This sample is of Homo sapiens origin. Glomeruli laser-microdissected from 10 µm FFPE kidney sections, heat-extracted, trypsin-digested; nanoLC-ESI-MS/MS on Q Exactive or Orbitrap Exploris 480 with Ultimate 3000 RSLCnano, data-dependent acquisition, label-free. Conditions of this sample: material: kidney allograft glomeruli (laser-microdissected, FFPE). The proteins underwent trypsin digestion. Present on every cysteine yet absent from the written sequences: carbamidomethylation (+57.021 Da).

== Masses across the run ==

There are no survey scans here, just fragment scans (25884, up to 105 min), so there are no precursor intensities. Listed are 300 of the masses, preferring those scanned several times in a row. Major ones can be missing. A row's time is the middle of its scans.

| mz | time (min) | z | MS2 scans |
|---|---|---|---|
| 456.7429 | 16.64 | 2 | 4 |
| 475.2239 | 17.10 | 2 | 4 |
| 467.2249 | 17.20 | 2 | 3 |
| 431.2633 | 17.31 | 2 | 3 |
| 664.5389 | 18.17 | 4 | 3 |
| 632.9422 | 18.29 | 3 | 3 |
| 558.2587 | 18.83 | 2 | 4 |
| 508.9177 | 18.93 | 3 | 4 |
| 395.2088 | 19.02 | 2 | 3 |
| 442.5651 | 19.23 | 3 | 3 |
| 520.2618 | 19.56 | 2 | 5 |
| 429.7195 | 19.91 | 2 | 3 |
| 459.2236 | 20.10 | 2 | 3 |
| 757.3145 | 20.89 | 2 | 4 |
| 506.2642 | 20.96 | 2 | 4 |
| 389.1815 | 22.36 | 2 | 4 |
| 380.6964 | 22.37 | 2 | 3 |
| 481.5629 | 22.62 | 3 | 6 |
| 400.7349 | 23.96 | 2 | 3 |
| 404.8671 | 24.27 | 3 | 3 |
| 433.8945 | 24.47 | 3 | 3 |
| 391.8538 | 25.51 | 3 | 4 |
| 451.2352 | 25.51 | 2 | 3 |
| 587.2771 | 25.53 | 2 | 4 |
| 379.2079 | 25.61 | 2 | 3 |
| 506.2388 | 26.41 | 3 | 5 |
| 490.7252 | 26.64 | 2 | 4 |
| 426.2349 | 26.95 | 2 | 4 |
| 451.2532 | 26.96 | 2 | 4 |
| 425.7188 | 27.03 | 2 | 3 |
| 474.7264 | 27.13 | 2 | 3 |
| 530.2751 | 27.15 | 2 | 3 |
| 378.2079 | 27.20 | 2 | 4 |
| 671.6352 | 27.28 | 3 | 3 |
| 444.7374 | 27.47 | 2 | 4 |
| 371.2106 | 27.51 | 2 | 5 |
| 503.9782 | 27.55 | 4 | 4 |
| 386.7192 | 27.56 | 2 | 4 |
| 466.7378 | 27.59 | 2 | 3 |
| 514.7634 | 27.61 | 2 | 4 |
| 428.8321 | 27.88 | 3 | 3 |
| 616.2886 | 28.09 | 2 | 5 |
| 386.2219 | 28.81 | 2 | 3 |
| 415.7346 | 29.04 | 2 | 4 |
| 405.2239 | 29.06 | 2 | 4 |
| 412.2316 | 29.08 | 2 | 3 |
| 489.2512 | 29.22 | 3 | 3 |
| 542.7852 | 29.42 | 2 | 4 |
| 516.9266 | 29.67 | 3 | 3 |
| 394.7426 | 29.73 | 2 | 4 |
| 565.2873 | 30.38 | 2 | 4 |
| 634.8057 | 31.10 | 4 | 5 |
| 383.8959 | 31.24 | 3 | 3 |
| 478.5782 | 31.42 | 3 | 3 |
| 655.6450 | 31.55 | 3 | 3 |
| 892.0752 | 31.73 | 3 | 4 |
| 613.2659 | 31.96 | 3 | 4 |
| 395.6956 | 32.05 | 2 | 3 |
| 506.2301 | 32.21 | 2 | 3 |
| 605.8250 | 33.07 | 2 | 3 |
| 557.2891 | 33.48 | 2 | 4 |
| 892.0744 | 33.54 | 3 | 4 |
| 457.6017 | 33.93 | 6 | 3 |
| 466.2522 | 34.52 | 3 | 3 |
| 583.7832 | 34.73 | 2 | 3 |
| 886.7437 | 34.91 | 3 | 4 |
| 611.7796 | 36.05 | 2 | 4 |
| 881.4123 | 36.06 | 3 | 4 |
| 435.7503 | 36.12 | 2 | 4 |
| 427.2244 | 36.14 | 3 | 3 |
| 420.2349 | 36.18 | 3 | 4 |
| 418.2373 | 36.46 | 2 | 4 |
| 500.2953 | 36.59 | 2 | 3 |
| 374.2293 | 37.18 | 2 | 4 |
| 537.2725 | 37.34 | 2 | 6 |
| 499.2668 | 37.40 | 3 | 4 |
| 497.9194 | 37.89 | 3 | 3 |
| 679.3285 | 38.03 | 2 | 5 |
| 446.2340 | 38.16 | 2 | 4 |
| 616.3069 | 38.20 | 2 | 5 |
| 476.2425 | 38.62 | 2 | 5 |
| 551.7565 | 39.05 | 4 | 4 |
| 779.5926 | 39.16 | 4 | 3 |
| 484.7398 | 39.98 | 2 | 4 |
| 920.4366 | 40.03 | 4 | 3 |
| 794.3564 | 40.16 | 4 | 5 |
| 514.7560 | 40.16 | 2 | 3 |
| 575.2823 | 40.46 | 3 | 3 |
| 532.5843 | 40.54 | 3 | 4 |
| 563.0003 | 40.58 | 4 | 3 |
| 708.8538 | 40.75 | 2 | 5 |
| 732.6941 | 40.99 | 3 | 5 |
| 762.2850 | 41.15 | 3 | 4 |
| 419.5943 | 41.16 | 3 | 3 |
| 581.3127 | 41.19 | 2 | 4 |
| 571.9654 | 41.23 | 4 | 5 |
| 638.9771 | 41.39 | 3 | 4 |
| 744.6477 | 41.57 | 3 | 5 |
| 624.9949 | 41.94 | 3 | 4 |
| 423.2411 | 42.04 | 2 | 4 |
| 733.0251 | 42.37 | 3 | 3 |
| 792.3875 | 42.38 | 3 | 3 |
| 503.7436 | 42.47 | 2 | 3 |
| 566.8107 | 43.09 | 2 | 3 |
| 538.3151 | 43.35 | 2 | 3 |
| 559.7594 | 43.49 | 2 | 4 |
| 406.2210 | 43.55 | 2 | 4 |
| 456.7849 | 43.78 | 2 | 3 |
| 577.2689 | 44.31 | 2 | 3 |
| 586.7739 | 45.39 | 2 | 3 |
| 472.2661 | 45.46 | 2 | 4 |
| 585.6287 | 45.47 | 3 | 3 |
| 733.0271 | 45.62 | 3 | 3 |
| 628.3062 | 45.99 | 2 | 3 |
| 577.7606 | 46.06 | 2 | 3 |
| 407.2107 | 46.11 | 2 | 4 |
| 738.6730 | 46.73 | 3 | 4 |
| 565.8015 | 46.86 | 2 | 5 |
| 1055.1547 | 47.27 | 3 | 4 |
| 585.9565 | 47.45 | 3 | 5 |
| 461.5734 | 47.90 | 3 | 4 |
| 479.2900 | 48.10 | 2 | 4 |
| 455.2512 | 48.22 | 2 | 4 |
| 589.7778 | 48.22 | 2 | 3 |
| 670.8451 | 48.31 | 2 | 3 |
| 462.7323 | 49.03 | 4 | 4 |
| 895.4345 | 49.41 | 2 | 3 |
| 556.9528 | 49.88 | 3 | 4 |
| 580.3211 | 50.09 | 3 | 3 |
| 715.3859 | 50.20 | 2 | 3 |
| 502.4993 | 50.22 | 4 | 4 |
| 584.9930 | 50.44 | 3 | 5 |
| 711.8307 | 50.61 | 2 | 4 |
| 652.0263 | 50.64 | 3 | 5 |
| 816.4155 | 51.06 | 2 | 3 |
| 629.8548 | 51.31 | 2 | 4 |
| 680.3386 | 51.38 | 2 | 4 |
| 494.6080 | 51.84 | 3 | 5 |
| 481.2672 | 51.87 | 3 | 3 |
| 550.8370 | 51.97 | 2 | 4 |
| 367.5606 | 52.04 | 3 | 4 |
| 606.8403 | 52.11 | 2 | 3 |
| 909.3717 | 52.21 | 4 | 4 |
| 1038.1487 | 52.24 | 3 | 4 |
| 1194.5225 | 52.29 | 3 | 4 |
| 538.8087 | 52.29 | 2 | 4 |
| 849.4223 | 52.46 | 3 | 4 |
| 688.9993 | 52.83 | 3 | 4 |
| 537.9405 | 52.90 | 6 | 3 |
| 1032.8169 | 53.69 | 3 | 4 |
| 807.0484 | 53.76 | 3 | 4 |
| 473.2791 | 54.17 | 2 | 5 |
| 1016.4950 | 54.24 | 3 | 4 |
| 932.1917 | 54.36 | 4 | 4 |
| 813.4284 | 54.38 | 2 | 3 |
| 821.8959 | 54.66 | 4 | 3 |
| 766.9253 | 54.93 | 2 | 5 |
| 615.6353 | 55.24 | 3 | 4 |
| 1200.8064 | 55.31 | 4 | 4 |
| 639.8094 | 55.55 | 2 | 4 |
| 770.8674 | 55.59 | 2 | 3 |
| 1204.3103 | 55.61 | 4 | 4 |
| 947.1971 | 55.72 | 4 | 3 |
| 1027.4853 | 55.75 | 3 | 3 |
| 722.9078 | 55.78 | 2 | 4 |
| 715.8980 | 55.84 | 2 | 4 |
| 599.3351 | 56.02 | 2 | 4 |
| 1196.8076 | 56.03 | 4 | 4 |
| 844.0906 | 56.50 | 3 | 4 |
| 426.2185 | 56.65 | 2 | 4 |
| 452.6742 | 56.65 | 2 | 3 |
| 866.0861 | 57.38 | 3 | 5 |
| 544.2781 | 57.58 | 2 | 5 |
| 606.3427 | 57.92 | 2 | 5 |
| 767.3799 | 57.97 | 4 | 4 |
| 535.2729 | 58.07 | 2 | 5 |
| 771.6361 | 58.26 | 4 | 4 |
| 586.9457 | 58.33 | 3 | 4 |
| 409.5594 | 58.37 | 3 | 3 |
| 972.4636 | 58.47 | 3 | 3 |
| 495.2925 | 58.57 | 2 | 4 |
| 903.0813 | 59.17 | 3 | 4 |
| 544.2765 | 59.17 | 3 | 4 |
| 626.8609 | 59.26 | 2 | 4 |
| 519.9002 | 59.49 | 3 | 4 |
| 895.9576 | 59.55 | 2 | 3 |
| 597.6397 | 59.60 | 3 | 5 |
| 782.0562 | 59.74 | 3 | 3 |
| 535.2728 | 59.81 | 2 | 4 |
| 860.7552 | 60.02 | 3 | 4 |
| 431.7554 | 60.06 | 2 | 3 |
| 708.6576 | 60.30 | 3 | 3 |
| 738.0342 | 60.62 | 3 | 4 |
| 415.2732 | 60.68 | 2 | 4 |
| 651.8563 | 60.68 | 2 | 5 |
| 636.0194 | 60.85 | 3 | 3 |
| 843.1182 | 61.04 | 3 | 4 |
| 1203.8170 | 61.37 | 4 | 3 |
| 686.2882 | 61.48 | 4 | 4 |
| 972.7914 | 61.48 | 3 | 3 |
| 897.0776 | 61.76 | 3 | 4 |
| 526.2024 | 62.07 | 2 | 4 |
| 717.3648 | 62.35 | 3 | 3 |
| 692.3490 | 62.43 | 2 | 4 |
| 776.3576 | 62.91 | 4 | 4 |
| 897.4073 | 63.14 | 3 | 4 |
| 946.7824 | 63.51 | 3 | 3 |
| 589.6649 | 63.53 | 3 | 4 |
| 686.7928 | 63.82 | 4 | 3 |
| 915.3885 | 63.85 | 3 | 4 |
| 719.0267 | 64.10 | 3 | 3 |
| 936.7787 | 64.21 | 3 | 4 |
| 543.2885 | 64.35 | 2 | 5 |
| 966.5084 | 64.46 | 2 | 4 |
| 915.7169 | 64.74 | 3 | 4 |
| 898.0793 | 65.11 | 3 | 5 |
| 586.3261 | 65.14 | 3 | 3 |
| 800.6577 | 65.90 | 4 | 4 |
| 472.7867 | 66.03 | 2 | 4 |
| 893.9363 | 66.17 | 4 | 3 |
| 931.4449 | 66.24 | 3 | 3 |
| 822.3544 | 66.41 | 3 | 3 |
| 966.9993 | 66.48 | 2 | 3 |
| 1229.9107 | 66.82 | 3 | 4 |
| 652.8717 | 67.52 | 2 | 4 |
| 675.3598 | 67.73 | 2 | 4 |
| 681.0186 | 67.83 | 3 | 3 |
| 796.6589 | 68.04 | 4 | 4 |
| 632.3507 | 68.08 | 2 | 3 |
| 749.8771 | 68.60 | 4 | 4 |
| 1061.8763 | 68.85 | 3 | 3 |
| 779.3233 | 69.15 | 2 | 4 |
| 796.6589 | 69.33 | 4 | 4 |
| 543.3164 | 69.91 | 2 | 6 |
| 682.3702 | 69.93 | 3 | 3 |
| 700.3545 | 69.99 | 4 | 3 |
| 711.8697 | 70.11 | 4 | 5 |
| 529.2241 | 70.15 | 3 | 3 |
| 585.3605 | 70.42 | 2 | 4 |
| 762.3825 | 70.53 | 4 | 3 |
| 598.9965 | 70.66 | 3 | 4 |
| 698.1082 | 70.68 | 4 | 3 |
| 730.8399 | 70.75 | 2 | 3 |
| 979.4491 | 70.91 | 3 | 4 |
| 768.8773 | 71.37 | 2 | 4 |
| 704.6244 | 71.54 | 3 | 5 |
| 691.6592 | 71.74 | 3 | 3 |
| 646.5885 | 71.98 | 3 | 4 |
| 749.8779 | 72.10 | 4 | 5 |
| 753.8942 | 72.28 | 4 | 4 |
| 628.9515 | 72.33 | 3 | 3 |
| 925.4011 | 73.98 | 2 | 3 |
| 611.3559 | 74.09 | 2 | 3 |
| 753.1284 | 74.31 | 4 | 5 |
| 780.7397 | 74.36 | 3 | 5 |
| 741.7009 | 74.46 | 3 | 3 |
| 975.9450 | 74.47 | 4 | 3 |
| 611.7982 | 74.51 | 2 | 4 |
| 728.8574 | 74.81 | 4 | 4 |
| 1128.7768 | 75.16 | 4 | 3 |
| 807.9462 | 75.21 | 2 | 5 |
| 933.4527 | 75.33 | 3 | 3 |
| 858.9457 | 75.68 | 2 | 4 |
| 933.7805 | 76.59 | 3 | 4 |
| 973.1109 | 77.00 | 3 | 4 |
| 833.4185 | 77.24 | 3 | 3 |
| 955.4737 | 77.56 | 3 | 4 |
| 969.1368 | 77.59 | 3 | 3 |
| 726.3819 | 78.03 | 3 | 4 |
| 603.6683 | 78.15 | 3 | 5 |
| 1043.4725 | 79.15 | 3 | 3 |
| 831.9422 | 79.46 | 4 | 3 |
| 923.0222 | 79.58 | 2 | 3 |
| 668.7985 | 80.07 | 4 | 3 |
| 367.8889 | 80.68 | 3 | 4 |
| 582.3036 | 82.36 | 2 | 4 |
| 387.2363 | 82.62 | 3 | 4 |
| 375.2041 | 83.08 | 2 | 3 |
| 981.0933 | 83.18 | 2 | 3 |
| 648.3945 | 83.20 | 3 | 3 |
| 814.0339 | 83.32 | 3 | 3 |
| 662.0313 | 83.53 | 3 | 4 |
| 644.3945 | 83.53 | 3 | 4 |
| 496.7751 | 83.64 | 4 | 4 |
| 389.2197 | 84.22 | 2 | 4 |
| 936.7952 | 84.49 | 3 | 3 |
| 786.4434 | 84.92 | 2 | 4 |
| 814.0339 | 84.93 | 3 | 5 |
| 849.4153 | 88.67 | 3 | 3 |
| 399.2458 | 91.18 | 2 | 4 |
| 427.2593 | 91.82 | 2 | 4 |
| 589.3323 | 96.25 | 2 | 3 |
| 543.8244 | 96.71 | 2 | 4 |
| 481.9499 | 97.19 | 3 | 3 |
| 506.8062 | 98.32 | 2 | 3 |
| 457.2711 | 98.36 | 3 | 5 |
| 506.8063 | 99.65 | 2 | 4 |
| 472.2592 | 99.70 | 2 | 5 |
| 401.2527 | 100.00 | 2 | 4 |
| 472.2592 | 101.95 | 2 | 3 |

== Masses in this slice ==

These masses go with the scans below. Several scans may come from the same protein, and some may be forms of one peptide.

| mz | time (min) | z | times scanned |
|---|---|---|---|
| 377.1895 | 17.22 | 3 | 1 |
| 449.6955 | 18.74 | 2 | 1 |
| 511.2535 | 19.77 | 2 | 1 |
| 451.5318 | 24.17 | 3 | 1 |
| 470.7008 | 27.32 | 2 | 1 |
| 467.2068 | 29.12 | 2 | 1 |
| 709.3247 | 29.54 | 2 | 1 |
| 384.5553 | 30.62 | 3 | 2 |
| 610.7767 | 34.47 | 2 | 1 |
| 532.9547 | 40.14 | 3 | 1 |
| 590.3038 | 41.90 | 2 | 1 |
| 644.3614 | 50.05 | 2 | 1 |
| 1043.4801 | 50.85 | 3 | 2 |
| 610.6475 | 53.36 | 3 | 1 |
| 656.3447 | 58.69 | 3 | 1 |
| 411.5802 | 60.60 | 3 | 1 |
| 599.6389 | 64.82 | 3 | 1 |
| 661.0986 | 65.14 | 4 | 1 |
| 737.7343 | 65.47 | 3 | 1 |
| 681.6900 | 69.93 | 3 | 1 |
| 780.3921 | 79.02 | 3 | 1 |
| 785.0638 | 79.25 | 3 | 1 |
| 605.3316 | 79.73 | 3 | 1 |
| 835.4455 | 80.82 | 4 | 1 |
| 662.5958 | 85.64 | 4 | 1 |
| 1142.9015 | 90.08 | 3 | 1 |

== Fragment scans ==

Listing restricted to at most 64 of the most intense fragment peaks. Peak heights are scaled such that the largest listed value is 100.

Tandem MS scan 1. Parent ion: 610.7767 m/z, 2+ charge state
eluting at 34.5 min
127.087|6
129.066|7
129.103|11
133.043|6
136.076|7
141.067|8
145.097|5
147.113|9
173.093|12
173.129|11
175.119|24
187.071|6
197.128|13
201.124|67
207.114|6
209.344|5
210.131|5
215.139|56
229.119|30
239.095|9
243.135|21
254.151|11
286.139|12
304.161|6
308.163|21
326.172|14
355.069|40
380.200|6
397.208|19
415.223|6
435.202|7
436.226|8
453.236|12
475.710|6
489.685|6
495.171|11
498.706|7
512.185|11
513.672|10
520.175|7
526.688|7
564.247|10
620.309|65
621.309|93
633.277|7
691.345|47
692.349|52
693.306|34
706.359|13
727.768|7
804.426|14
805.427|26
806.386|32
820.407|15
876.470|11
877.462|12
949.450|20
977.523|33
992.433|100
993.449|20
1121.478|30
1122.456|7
Candidate: VEGELEEMER
Estimated probability: 99%
Peak annotations:
- y_1, 175.12
- y_2, 304.16
- y_3, 435.20
- y_4, 564.25
- y_8, 992.43
- y_9, 1121.48
- b_2, 229.12
- b_3, 286.14
- a_2, 201.12

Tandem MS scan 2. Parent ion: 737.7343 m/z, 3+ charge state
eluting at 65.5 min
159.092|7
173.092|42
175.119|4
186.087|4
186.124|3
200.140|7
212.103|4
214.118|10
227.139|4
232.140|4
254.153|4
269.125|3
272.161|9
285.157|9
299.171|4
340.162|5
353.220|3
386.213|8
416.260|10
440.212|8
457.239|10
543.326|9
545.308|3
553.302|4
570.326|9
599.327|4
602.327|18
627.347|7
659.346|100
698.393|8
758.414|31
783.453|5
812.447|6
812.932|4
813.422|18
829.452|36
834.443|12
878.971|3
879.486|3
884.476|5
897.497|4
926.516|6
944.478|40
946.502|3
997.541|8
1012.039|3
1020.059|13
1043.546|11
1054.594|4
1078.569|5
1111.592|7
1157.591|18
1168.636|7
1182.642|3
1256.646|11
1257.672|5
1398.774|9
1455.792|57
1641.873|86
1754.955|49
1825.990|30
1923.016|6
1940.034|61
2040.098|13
Candidate: TAVNALWGK[Methyl]VNVDAVGGEALGR
Estimated probability: 90%
Peak annotations:
- y_1, 175.12
- y_2, 232.14
- y_4, 416.26
- y_5, 545.31
- y_6, 602.33
- y_7, 659.35
- y_8, 758.41
- y_9, 829.45
- y_10, 944.48
- y_11, 1043.55
- y_12, 1157.59
- y_13, 1256.65
- y_14, 1398.77
- y_15, 1455.79
- y_16, 1641.87
- y_17, 1754.96
- y_18, 1825.99
- y_19, 1940.03
- y_20^2+, 1020.06
- b_2, 173.09
- b_3, 272.16
- b_5, 457.24
- b_6, 570.33
- b_8, 813.42
- b_10, 1054.59
- b_11, 1168.64
- y_16-NH3^2+, 812.93
- y_19-NH3, 1923.02
- b_3-H2O, 254.15
- b_5-NH3, 440.21
- b_6-NH3, 553.30
- int. NA, 186.09
- int. VN-CO, 186.12
- int. GK[Methyl], 200.14
- int. VN, 214.12
- int. AVN, 285.16
- int. NAL, 299.17
- immonium W, 159.09

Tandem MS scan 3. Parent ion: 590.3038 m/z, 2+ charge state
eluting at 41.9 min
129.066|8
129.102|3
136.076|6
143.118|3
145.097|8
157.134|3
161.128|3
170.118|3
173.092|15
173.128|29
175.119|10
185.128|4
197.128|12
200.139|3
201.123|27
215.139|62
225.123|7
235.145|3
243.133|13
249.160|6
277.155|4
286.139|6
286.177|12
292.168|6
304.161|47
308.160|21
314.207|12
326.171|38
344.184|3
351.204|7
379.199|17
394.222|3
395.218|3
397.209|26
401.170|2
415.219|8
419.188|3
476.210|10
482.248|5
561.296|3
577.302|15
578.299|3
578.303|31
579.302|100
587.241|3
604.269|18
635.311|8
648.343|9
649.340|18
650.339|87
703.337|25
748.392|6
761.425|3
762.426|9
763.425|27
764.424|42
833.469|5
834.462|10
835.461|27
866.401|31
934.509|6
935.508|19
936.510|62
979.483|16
Candidate: LSLYVADENR
Estimated probability: 98%
Peak annotations:
- y_1, 175.12
- y_5, 604.27
- y_6, 703.34
- y_7, 866.40
- y_8, 979.48
- b_2, 201.12
- b_3, 314.21
- y_5-NH3, 587.24
- a_2, 173.13
- immonium Y, 136.08

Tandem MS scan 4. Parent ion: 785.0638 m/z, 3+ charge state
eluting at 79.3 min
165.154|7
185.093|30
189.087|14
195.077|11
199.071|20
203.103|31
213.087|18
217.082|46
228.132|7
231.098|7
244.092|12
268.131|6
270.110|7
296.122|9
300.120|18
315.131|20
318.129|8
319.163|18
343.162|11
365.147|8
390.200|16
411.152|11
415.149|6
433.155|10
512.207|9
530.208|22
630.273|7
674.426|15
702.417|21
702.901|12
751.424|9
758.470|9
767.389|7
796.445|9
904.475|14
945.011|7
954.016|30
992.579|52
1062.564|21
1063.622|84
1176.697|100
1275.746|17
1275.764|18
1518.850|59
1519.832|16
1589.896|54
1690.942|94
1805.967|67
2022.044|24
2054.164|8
Candidate: ETTDTDTADQVIASFK[Dimethyl]VLAGDK
Estimated probability: 85%
Peak annotations:
- y_3, 319.16
- y_4, 390.20
- y_7, 758.47
- y_9, 992.58
- y_10, 1063.62
- y_11, 1176.70
- y_12, 1275.76
- y_13^2+, 702.42
- y_14, 1518.85
- y_15, 1589.90
- y_16, 1690.94
- y_17, 1805.97
- y_18^2+, 954.02
- y_19, 2022.04
- b_2, 231.10
- y_14-NH3^2+, 751.42
- y_18-H2O^2+, 945.01
- b_2-H2O, 213.09
- b_5-H2O, 530.21
- a_2, 203.10
- int. TD-CO, 189.09
- int. TD-H2O, 199.07
- int. TD, 217.08
- int. DQ, 244.09
- int. TTD-H2O, 300.12
- int. ADQ, 315.13
- int. TTD, 318.13
- int. DQV, 343.16
- int. TDTD, 433.16

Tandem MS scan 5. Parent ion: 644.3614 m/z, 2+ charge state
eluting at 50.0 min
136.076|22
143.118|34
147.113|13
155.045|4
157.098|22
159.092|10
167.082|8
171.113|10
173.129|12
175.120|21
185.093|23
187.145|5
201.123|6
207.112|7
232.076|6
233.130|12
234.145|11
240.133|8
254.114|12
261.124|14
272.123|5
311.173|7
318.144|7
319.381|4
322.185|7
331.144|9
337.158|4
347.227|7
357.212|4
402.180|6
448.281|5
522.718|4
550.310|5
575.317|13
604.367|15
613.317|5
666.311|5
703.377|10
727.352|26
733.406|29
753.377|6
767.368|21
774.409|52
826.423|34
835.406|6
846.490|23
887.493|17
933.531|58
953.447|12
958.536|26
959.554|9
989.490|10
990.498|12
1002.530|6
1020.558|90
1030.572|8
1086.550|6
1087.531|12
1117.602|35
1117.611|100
Candidate: GLPSSIEK[Formyl]TISK
Estimated probability: 90%
Peak annotations:
- y_1, 147.11
- y_2, 234.15
- y_3, 347.23
- y_4, 448.28
- y_5, 604.37
- y_6, 733.41
- y_7, 846.49
- y_8, 933.53
- y_9, 1020.56
- y_10, 1117.61
- b_2, 171.11
- y_10-H2O^2+, 550.31
- a_2, 143.12
- int. PS-CO, 157.10
- int. PS-H2O, 167.08
- int. SI-CO, 173.13
- int. PS, 185.09
- int. SI, 201.12
- int. PSS-H2O, 254.11
- int. PSS, 272.12

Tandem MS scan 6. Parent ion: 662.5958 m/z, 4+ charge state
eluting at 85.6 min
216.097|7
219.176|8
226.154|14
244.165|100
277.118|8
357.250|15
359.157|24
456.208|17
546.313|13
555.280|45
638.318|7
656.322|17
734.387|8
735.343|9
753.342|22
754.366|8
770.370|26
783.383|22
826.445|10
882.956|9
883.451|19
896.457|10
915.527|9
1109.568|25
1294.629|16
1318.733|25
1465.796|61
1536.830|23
Candidate: KDDPVTNLNNAFEVAEK[Methyl]YLDIPK
Estimated probability: 55%
Lower-ranked matches: KDDPVTNLNNAFE[Methyl]VAEKYLDIPK, 10%; KDDPVTNLNNAFEVAE[Methyl]KYLDIPK, 10%; KDDPVTNLNNAFEVAEKYLD[Methyl]IPK, 10%
Localization is not certain.
Peak annotations for the leading candidate:
- y_2, 244.17
- y_3, 357.25
- y_11, 1318.73
- y_12, 1465.80
- y_13, 1536.83
- y_15^2+, 882.96
- b_3, 359.16
- b_4, 456.21
- b_5, 555.28
- b_6, 656.32
- b_7, 770.37
- b_8, 883.45
- y_2-H2O, 226.15
- b_6-H2O, 638.32
- b_7-NH3, 753.34
- int. TN, 216.10
- int. FE, 277.12

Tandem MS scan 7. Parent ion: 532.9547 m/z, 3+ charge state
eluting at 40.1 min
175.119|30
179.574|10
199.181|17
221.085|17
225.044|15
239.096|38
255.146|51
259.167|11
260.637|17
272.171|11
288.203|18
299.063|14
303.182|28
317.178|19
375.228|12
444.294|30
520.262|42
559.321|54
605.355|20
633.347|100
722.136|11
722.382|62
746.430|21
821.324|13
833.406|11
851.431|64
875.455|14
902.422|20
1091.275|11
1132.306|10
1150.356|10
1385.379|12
Candidate: HRPELIEYDK[Formyl]LR
Estimated probability: 90%
Peak annotations:
- y_1, 175.12
- y_2, 288.20
- y_3, 444.29
- y_4, 559.32
- y_5, 722.38
- y_6, 851.43
- b_4, 520.26
- b_4^2+, 260.64
- b_5, 633.35
- b_5^2+, 317.18
- b_6, 746.43
- y_6-H2O, 833.41
- a_5, 605.36

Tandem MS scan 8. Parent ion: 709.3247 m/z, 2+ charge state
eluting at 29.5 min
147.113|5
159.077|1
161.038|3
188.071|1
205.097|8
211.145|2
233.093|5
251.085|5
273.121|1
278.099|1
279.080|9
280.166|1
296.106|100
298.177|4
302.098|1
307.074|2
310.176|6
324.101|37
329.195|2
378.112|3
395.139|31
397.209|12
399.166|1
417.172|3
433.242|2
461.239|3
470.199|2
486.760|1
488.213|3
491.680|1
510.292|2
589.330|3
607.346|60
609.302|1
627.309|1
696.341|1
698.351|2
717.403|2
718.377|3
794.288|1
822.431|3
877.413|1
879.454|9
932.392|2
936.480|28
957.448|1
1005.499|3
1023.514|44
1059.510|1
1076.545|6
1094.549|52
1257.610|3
Candidate: CYASGGSQPLSYK
Estimated probability: 99%
Peak annotations:
- y_1, 147.11
- y_2, 310.18
- y_3, 397.21
- y_4, 510.29
- y_5, 607.35
- y_7, 822.43
- y_8, 879.45
- y_9, 936.48
- y_10, 1023.51
- y_11, 1094.55
- y_12, 1257.61
- b_2, 324.10
- b_3, 395.14
- y_5-H2O, 589.33
- y_6-NH3, 718.38
- y_10-H2O, 1005.50
- y_11-H2O, 1076.55
- a_2, 296.11
- int. AS, 159.08
- int. PL, 211.15
- int. GSQ, 273.12
- int. PLS-H2O, 280.17
- int. PLS, 298.18
- int. PLSY, 461.24

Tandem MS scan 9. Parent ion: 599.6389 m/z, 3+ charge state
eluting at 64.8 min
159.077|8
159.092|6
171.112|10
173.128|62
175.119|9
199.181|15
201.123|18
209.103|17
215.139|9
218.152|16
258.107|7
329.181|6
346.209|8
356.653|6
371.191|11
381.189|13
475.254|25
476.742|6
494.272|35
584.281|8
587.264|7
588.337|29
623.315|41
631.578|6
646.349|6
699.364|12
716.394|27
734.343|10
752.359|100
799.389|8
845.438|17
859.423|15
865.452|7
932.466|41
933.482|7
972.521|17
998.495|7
Candidate: HATALEELSEQLEQAK
Estimated probability: 99%
Peak annotations:
- y_2, 218.15
- y_3, 346.21
- y_4, 475.25
- y_5, 588.34
- y_6, 716.39
- y_7, 845.44
- y_8, 932.47
- b_2, 209.10
- b_4, 381.19
- b_5, 494.27
- b_6, 623.32
- b_7, 752.36
- b_8, 865.45
- b_9^2+, 476.74
- y_2-NH3, 201.12
- y_3-NH3, 329.18
- y_6-NH3, 699.36
- b_7-H2O, 734.34
- int. EQ, 258.11
- int. EQL, 371.19

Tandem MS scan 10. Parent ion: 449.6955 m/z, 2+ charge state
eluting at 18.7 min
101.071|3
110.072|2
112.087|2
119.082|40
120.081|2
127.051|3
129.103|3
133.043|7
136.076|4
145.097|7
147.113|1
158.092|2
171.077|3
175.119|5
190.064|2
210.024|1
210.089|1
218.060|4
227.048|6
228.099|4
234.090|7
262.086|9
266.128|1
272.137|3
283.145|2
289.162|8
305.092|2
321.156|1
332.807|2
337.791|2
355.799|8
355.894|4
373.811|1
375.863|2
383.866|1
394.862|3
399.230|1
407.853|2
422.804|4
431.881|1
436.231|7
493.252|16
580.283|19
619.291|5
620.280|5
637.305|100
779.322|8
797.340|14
Candidate: TCGSGFGGR
Estimated probability: 99%
Peak annotations:
- y_1, 175.12
- y_3, 289.16
- y_4, 436.23
- y_5, 493.25
- y_6, 580.28
- y_7, 637.31
- y_8, 797.34
- b_2, 262.09
- y_1-NH3, 158.09
- y_3-NH3, 272.14
- y_7-H2O, 619.29
- y_7-NH3, 620.28
- y_8-H2O, 779.32
- a_2, 234.09
- int. CG-CO, 190.06
- int. CG, 218.06
- int. CGS, 305.09
- immonium R-NH3, 112.09
- immonium F, 120.08
- immonium C(cam), 133.04

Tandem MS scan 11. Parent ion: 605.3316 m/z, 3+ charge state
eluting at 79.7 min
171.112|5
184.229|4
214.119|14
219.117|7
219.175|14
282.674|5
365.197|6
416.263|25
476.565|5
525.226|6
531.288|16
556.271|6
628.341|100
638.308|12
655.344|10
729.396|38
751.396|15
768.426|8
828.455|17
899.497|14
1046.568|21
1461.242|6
Candidate: RSLSSPTVTLSAPLEGAK
Estimated probability: 40%
Peak annotations:
- b_5, 531.29
- b_6, 628.34
- b_7, 729.40
- b_7^2+, 365.20
- b_8, 828.46
- b_4-NH3^2+, 214.12

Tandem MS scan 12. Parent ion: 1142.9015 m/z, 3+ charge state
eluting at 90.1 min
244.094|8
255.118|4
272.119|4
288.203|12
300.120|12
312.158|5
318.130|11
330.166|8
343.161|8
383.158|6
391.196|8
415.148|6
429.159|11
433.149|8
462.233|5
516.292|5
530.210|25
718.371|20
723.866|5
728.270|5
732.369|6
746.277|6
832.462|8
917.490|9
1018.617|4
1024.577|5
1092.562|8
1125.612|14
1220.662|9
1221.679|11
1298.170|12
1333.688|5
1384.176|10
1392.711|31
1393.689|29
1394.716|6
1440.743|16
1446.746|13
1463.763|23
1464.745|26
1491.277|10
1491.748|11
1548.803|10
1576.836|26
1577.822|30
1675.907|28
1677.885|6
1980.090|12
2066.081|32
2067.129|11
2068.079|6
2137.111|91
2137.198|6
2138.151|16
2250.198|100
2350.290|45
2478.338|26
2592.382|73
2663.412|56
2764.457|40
Candidate: ETTDTDTADQVIASFK[Formyl]VLAGDKNFITAEELR
Estimated probability: 30%
Lower-ranked matches: ETTDTDTADQVIAS[Formyl]FKVLAGDKNFITAEELR, 5%
Localization is not certain.
Peak annotations for the leading candidate:
- y_2, 288.20
- y_6, 718.37
- y_9, 1092.56
- y_10, 1220.66
- y_12, 1392.71
- y_13, 1463.76
- y_13^2+, 732.37
- y_14, 1576.84
- y_15, 1675.91
- y_18, 2066.08
- y_19, 2137.11
- y_20, 2250.20
- y_20^2+, 1125.61
- y_23, 2592.38
- y_24, 2663.41
- y_25, 2764.46
- y_13-NH3, 1446.75
- y_13-NH3^2+, 723.87
- b_4-H2O, 429.16
- b_5-H2O, 530.21
- b_7-H2O, 746.28
- int. DQ, 244.09
- int. TTD-H2O, 300.12
- int. TTD, 318.13
- int. DQV, 343.16
- int. SFK[Formyl], 391.20
- int. ASFK[Formyl], 462.23

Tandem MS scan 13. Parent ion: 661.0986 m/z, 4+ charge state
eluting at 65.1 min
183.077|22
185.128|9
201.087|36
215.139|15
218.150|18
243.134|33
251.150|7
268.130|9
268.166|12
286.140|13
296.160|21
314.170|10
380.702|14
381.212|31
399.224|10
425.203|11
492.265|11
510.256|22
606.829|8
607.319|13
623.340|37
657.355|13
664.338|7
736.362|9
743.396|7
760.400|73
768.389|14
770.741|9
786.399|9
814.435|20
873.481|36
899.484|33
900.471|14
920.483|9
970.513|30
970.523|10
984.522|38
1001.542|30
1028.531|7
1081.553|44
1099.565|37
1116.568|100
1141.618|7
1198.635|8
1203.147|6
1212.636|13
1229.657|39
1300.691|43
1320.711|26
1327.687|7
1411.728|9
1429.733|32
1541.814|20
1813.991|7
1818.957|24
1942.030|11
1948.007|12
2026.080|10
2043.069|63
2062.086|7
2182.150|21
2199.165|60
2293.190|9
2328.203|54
Candidate: EALEKTEK[Acetyl]QLEAIDQLHLEYAK
Estimated probability: 50%
Lower-ranked matches: EALEK[Acetyl]TEKQLEAIDQLHLEYAK, 35%
Localization is not certain.
Peak annotations for the leading candidate:
- y_2, 218.15
- y_3, 381.21
- y_4, 510.26
- y_5, 623.34
- y_6, 760.40
- y_6^2+, 380.70
- y_7, 873.48
- y_8, 1001.54
- y_9, 1116.57
- y_10, 1229.66
- y_11, 1300.69
- y_12, 1429.73
- y_18, 2199.17
- y_19, 2328.20
- y_20^3+, 814.44
- b_2, 201.09
- b_3, 314.17
- b_9, 1099.57
- b_10, 1212.64
- b_10^2+, 606.83
- y_8-NH3, 984.52
- y_8-H2O^2+, 492.27
- y_12-H2O, 1411.73
- y_18-NH3, 2182.15
- b_2-H2O, 183.08
- b_3-H2O, 296.16
- b_4-H2O, 425.20
- b_9-H2O, 1081.55
- int. AL, 185.13
- int. LE-CO, 215.14
- int. LE, 243.13
- int. LH, 251.15

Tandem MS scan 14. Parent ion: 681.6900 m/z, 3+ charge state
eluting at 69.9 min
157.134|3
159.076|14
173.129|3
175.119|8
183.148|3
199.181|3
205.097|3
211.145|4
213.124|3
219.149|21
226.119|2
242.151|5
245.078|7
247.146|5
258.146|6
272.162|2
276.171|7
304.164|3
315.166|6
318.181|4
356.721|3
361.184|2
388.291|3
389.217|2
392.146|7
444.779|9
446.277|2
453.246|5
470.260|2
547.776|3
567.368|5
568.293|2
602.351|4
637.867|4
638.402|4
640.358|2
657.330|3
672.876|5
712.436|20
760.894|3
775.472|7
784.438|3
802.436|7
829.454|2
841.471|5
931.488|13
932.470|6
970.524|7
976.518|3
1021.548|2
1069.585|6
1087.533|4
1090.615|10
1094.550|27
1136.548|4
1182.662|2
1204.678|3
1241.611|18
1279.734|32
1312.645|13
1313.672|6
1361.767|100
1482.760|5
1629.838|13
Candidate: ISGGLSNLSFSFRGMEAIR isolated at M+1
Estimated probability: 45%
Peak annotations:
- y_1, 175.12
- b_3, 258.15
- b_4, 315.17
- b_9, 829.45
- b_10, 976.52
- a_2, 173.13

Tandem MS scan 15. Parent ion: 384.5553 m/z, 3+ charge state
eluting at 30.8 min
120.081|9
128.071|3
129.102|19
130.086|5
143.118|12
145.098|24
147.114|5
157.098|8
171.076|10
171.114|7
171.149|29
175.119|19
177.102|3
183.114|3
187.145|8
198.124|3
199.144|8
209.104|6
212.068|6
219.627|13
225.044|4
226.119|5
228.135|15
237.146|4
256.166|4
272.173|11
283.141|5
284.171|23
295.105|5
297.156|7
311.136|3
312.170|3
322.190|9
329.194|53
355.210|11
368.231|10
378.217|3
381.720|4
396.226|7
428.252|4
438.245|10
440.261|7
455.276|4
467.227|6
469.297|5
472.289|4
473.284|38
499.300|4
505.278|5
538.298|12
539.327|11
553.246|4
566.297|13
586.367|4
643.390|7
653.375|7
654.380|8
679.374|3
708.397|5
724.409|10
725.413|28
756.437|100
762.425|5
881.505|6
Candidate: no reliable match

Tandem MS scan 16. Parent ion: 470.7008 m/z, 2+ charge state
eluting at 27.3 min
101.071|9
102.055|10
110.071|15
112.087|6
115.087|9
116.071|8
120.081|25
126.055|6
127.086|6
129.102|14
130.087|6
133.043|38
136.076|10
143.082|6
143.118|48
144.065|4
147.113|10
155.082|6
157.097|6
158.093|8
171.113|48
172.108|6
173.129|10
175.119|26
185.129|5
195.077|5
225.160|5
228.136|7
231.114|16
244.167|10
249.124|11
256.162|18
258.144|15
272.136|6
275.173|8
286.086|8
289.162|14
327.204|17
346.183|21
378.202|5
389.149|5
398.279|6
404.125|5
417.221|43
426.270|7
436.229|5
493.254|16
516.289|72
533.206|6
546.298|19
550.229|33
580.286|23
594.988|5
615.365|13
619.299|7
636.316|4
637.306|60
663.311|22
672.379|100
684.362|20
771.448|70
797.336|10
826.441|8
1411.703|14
Compared with scan 10, the neutral mass is about 42.01 Da heavier. Shared peaks include that scan's y_1, y_3, y_4, y_5, y_6, y_7 and y_8.
Candidate: [Acetyl]-TCGSGFGGR
Estimated probability: 99%
Peak annotations:
- y_1, 175.12
- y_3, 289.16
- y_4, 436.23
- y_5, 493.25
- y_6, 580.29
- y_7, 637.31
- y_8, 797.34
- b_1, 144.07
- y_1-NH3, 158.09
- y_3-NH3, 272.14
- y_7-H2O, 619.30
- b_2-H2O, 286.09
- a_1, 116.07
- immonium R-NH3, 112.09
- immonium F, 120.08
- immonium C(cam), 133.04
Likely interfering peptide: AVVGVVAGGGR (2+, m/z 471.28): b_2 171.11, b_4 327.20, y_4 346.18, y_5 417.22, b_5 426.27, y_6 516.29, y_8 672.38, y_9 771.45

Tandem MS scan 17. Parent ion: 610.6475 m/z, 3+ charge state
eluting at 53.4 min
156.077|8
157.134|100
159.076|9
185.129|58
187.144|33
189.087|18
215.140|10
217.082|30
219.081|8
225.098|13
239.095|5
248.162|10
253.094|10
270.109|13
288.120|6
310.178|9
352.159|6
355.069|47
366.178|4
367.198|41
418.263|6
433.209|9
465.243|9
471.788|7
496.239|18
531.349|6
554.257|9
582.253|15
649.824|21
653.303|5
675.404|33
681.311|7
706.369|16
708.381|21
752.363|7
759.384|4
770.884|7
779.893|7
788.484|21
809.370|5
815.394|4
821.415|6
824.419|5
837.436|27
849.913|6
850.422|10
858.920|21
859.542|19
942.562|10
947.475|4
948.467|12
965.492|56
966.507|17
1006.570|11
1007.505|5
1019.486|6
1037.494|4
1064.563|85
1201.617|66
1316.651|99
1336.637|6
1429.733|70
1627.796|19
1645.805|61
Candidate: LASELDHVQEVLEGYK
Estimated probability: 99%
Peak annotations:
- y_2, 310.18
- y_3, 367.20
- y_4, 496.24
- y_7, 837.44
- y_8, 965.49
- y_9, 1064.56
- y_10, 1201.62
- y_11, 1316.65
- y_12, 1429.73
- y_13^2+, 779.89
- y_14, 1645.81
- y_15^2+, 858.92
- b_2, 185.13
- y_8-H2O, 947.48
- y_8-NH3, 948.47
- y_11-H2O^2+, 649.82
- y_12-H2O^2+, 706.37
- y_13-H2O^2+, 770.88
- y_14-H2O, 1627.80
- y_15-H2O^2+, 849.91
- y_15-NH3^2+, 850.42
- b_14-NH3^2+, 752.36
- a_2, 157.13
- int. AS, 159.08
- int. SE-CO, 189.09
- int. SE, 217.08
- int. DH-CO, 225.10
- int. DH, 253.09
- int. ASE-H2O, 270.11
- int. ASE, 288.12
- int. DHV, 352.16
- int. LDH, 366.18
- int. LDHV, 465.24
Likely interfering peptide: TLM[Oxidation]ALGSLAVTK (2+, m/z 610.85): b_2 215.14, y_2 248.16, y_4 418.26, b_4 433.21, y_5 531.35, y_7 675.40, y_8 788.48

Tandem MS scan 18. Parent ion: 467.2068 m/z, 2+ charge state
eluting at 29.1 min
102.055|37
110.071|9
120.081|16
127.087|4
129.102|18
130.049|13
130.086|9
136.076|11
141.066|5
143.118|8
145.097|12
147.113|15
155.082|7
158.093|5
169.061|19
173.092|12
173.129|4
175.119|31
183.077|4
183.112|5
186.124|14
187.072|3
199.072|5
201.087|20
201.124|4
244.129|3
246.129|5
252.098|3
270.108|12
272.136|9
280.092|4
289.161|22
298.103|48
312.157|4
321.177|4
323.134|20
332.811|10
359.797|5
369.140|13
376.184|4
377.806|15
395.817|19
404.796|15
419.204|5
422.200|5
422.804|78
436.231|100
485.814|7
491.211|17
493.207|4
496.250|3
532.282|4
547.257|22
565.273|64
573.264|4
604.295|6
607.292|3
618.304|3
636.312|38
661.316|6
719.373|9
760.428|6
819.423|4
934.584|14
Candidate: [Gln->pyro-Glu]-QGEAEFNR
Estimated probability: 99%
Peak annotations:
- y_1, 175.12
- y_2, 289.16
- y_3, 436.23
- y_4, 565.27
- y_5, 636.31
- b_2, 169.06
- b_3, 298.10
- b_4, 369.14
- y_1-NH3, 158.09
- y_2-NH3, 272.14
- y_3-NH3, 419.20
- y_4-H2O, 547.26
- y_5-H2O, 618.30
- b_3-H2O, 280.09
- a_2, 141.07
- a_3, 270.11
- int. EA-CO, 173.09
- int. EA-H2O, 183.08
- int. GE, 187.07
- int. EA, 201.09
- immonium E, 102.06
- immonium F, 120.08

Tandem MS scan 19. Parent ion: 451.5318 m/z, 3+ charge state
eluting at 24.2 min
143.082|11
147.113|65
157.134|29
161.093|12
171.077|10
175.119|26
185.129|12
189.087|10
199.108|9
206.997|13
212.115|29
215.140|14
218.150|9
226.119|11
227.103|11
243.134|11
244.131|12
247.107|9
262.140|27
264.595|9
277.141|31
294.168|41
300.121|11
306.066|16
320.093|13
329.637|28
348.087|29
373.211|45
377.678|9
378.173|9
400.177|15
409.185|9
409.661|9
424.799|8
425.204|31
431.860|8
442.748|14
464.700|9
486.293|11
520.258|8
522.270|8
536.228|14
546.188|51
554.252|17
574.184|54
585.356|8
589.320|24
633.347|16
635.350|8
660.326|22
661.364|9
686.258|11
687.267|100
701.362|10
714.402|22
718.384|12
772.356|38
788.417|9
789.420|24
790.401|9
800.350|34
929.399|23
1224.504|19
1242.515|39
Candidate: HRPELIEYDK with an iron(III) ion in place of three protons (+52.911 Da) (unlocalised)
Estimated probability: 90%
Peak annotations:
- y_1, 147.11
- y_2, 262.14
- y_3, 425.20
- y_4, 554.25
- b_2, 294.17
- b_5, 686.26
- b_6^2+, 400.18
- b_7^2+, 464.70
- y_2-H2O, 244.13
- y_4-H2O, 536.23
- b_2-NH3, 277.14
- b_3-H2O, 373.21

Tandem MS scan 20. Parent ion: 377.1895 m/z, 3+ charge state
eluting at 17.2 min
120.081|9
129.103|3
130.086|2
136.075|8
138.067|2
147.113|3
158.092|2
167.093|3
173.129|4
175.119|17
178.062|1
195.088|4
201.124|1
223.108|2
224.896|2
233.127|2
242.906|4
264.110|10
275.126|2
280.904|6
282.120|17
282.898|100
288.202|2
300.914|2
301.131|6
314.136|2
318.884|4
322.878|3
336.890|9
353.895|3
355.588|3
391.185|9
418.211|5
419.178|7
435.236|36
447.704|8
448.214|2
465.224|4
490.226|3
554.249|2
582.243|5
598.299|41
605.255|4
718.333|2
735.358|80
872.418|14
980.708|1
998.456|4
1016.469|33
Candidate: ISGHHYPYR
Estimated probability: 99%
Peak annotations:
- y_1, 175.12
- y_3, 435.24
- y_4, 598.30
- y_5, 735.36
- y_6, 872.42
- y_7^2+, 465.22
- y_8, 1016.47
- b_2, 201.12
- y_1-NH3, 158.09
- y_3-NH3, 418.21
- y_5-NH3, 718.33
- y_8-H2O, 998.46
- a_2, 173.13
- int. GH-CO, 167.09
- int. GH, 195.09
- int. SGH-H2O, 264.11
- int. HH, 275.13
- int. SGH, 282.12
- int. HY, 301.13
- int. SGHH, 419.18
- immonium Y, 136.08

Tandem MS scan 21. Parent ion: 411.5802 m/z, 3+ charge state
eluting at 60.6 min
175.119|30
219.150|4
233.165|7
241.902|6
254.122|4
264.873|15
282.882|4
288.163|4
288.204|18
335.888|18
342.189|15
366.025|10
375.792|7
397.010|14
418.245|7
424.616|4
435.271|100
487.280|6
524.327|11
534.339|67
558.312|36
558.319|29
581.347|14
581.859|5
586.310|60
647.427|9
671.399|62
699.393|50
Candidate: ANRPFLVFIR
Estimated probability: 99%
Peak annotations:
- y_1, 175.12
- y_2, 288.20
- y_3, 435.27
- y_4, 534.34
- y_5, 647.43
- y_8^2+, 524.33
- y_9^2+, 581.35
- b_3, 342.19
- b_5, 586.31
- b_6, 699.39
- y_3-NH3, 418.25
- a_5, 558.31
- a_6, 671.40

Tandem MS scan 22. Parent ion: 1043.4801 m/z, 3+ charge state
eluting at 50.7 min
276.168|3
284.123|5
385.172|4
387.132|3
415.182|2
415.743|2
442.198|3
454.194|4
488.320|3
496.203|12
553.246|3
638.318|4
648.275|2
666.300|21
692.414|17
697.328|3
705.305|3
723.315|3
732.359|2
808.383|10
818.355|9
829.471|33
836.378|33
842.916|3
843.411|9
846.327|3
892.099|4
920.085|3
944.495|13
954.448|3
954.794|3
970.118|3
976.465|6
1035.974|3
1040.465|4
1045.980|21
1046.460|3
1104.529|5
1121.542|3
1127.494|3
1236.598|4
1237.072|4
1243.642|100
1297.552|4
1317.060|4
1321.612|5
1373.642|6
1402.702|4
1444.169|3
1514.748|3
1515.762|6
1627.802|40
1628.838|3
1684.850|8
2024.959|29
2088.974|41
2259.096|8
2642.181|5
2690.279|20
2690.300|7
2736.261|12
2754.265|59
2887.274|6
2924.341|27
Candidate: no peptide assigned

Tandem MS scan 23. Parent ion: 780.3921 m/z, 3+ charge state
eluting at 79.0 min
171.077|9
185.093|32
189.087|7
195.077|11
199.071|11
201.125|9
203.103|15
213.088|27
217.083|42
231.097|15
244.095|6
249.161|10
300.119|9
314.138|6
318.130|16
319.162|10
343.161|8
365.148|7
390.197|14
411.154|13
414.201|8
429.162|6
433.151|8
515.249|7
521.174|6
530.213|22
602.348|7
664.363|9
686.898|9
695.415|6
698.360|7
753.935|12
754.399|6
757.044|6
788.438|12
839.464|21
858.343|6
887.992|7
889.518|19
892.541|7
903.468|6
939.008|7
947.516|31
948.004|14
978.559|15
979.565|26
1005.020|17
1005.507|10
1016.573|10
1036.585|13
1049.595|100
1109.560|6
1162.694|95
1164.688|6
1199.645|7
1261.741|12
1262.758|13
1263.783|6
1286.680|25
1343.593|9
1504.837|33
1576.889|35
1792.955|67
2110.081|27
Compared with scan 4, the neutral mass is about 14.02 Da lighter. Shared peaks include that scan's b_2, y_3 and y_4. Shifted by that mass: scan 4's y_9 to 978.56, y_10 to 1049.60, y_12 to 1261.74, y_14 to 1504.84.
Candidate: ETTDTDTADQVIASFK[Methyl]VLAGDK
Estimated probability: 85%
Peak annotations:
- y_3, 319.16
- y_4, 390.20
- y_6, 602.35
- y_9, 978.56
- y_10, 1049.60
- y_12, 1261.74
- y_14, 1504.84
- y_15^2+, 788.44
- b_2, 231.10
- y_13-NH3^2+, 686.90
- b_2-H2O, 213.09
- b_4-H2O, 429.16
- b_5-H2O, 530.21
- b_13-H2O, 1343.59
- a_2, 203.10
- int. TTD-H2O, 300.12
- int. TTD, 318.13
- int. DQV, 343.16

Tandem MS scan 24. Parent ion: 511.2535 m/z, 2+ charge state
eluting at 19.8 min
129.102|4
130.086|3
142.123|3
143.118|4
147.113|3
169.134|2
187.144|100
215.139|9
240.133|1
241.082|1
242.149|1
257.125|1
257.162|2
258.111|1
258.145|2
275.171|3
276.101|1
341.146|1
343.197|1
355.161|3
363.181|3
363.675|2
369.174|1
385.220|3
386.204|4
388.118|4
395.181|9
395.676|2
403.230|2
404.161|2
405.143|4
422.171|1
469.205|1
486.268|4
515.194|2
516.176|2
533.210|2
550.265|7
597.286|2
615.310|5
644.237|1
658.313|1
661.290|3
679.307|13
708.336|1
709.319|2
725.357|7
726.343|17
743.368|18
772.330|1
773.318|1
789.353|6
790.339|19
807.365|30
Candidate: TIQEM[Oxidation]QQK
Estimated probability: 99%
Peak annotations:
- y_1, 147.11
- y_2, 275.17
- y_3, 403.23
- y_4, 550.27
- y_5, 679.31
- y_6, 807.37
- b_2, 215.14
- b_3, 343.20
- y_1-H2O, 129.10
- y_1-NH3, 130.09
- y_2-H2O, 257.16
- y_2-NH3, 258.15
- y_3-H2O, 385.22
- y_3-NH3, 386.20
- y_4-CH4SO, 486.27
- y_5-CH4SO, 615.31
- y_5-H2O, 661.29
- y_6-CH4SO, 743.37
- y_6-H2O, 789.35
- y_6-NH3, 790.34
- y_6-H2O^2+, 395.18
- y_6-NH3^2+, 395.68
- a_2, 187.14
- int. IQ, 242.15
- int. QQ, 257.13
- int. QE, 258.11
- int. M[Oxidation]Q, 276.10
- int. M[Oxidation]QQ, 404.16
- int. QEM[Oxidation], 405.14

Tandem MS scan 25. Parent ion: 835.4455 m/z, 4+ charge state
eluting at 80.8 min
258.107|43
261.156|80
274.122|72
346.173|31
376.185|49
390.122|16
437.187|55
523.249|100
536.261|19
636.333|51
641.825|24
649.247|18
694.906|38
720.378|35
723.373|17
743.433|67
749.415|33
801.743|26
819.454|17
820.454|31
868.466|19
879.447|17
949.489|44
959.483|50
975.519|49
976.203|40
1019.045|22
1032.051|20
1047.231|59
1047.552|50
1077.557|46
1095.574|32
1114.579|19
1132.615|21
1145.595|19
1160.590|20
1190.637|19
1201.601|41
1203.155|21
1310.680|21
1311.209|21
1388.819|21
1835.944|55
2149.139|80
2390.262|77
Candidate: SIVDYKPNLDLLE[Methyl]QQHQLIQEALIFDNK
Estimated probability: 15%
Lower-ranked matches: SIVDYK[Methyl]PNLDLLEQQHQLIQEALIFDNK, 15%
Localization is not certain.
Peak annotations for the leading candidate:
- y_2, 261.16
- y_3, 376.19
- y_4, 523.25
- y_5, 636.33
- y_6, 749.42
- y_7, 820.45
- y_8, 949.49
- y_9, 1077.56
- y_10, 1190.64
- y_24^3+, 975.52
- b_10, 1145.60
- b_18, 2149.14
- b_20, 2390.26
- y_17-H2O^2+, 1032.05
- y_20-NH3^2+, 1203.16
- int. QE, 258.11

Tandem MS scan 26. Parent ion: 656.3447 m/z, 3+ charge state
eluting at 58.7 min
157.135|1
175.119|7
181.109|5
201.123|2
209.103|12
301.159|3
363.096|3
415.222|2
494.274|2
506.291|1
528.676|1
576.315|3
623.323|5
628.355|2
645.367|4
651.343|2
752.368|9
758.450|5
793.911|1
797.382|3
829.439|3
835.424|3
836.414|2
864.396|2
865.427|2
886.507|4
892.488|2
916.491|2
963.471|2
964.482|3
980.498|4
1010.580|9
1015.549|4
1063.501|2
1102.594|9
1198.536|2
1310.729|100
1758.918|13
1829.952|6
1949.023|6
Relative to scan 9, this peptide measures about 170.12 Da heavier. The peaks in common include scan 9's b_2, b_5 and b_6. Moved by the same mass: that scan's y_4 to 645.37 (y_5 here), y_5 to 758.45 (y_6 here), y_6 to 886.51 (y_7 here), y_7 to 1015.55 (y_8 here), y_8 to 1102.59 (y_9 here).
Candidate: HATALEELSEQLEQAK[Methyl]R
Estimated probability: 65%
Lower-ranked matches: HATALEELSEQLE[Methyl]QAKR, 25%
Localization is not certain.
Peak annotations for the leading candidate:
- y_1, 175.12
- y_5, 645.37
- y_6, 758.45
- y_7, 886.51
- y_8, 1015.55
- y_9, 1102.59
- y_13^2+, 793.91
- y_14^2+, 829.44
- y_15, 1758.92
- y_16, 1829.95
- b_2, 209.10
- b_5, 494.27
- b_6, 623.32
- b_8, 865.43
- b_10-H2O, 1063.50
- a_2, 181.11

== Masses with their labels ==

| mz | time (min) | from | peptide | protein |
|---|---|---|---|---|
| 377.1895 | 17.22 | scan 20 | ISGHHYPYR | VSIG8 |
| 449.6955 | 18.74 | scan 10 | TCGSGFGGR | KRT81 (or a close relative), a contaminant |
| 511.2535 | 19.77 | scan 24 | TIQEM[Oxidation]QQK | ACTN4 |
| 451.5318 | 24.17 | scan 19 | HRPELIEYDK, carrying an iron(III) ion in place of three protons (+52.911 Da) at an undetermined site | ACTN4 |
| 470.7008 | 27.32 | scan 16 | [Acetyl]-TCGSGFGGR | KRT81 (or a close relative), a contaminant |
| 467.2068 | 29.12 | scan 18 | [Gln->pyro-Glu]-QGEAEFNR | ACTN4 |
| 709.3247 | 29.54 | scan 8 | CYASGGSQPLSYK | VSIG8 |
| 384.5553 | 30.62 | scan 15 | unlabelled | - |
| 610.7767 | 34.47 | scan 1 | VEGELEEMER | MYH10 |
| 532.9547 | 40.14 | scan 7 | HRPELIEYDK[Formyl]LR | ACTN4 |
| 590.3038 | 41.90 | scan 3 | LSLYVADENR | NEDD4L |
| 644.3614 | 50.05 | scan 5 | GLPSSIEK[Formyl]TISK | IGHG4 |
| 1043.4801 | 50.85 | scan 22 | unlabelled | - |
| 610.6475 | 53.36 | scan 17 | LASELDHVQEVLEGYK | - |
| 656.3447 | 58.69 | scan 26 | HATALEELSEQLEQAK[Methyl]R (site uncertain) | MYH10 |
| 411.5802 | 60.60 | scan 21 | ANRPFLVFIR | SERPINC1 |
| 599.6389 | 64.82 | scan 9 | HATALEELSEQLEQAK | MYH10 |
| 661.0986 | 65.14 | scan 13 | EALEKTEK[Acetyl]QLEAIDQLHLEYAK (site uncertain) | ACTN4 |
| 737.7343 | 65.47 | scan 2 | TAVNALWGK[Methyl]VNVDAVGGEALGR | HBD (or a close relative) |
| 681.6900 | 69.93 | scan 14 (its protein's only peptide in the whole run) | ISGGLSNLSFSFRGMEAIR isolated at M+1 (only a guess) | MTR, if the peptide is right (rests on one peptide) |
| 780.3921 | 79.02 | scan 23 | ETTDTDTADQVIASFK[Methyl]VLAGDK | ACTN4 |
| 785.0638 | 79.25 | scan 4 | ETTDTDTADQVIASFK[Dimethyl]VLAGDK | ACTN4 |
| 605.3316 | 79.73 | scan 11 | RSLSSPTVTLSAPLEGAK (only a guess) | NEDD4L, if the peptide is right |
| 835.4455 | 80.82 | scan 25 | SIVDYKPNLDLLE[Methyl]QQHQLIQEALIFDNK (only a guess) | ACTN4, if the peptide is right |
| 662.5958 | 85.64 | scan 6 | KDDPVTNLNNAFEVAEK[Methyl]YLDIPK (site uncertain) | ACTN4 |
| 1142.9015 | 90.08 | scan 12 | ETTDTDTADQVIASFK[Formyl]VLAGDKNFITAEELR (only a guess) | ACTN4, if the peptide is right |

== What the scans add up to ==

- Scans 1, 9 and 26: 3 peptides of Myosin-10 (MYH10, P35580). These scans cover residues 871-880 and 1201-1217 of its 1976 residues.
- Scans 4, 6, 7, 13, 18, 19, 23 and 24: 7 peptides of Alpha-actinin-4 (ACTN4, O43707). These scans cover residues 205-239, 324-331, 514-535, 806-813 and 838-859 of its 911 residues. Scans 12 and 25 may belong here too.
- Scans 8 and 20: 2 peptides of V-set and immunoglobulin domain-containing protein 8 (VSIG8, P0DPA2). These scans cover residues 167-179 and 183-191 of its 414 residues.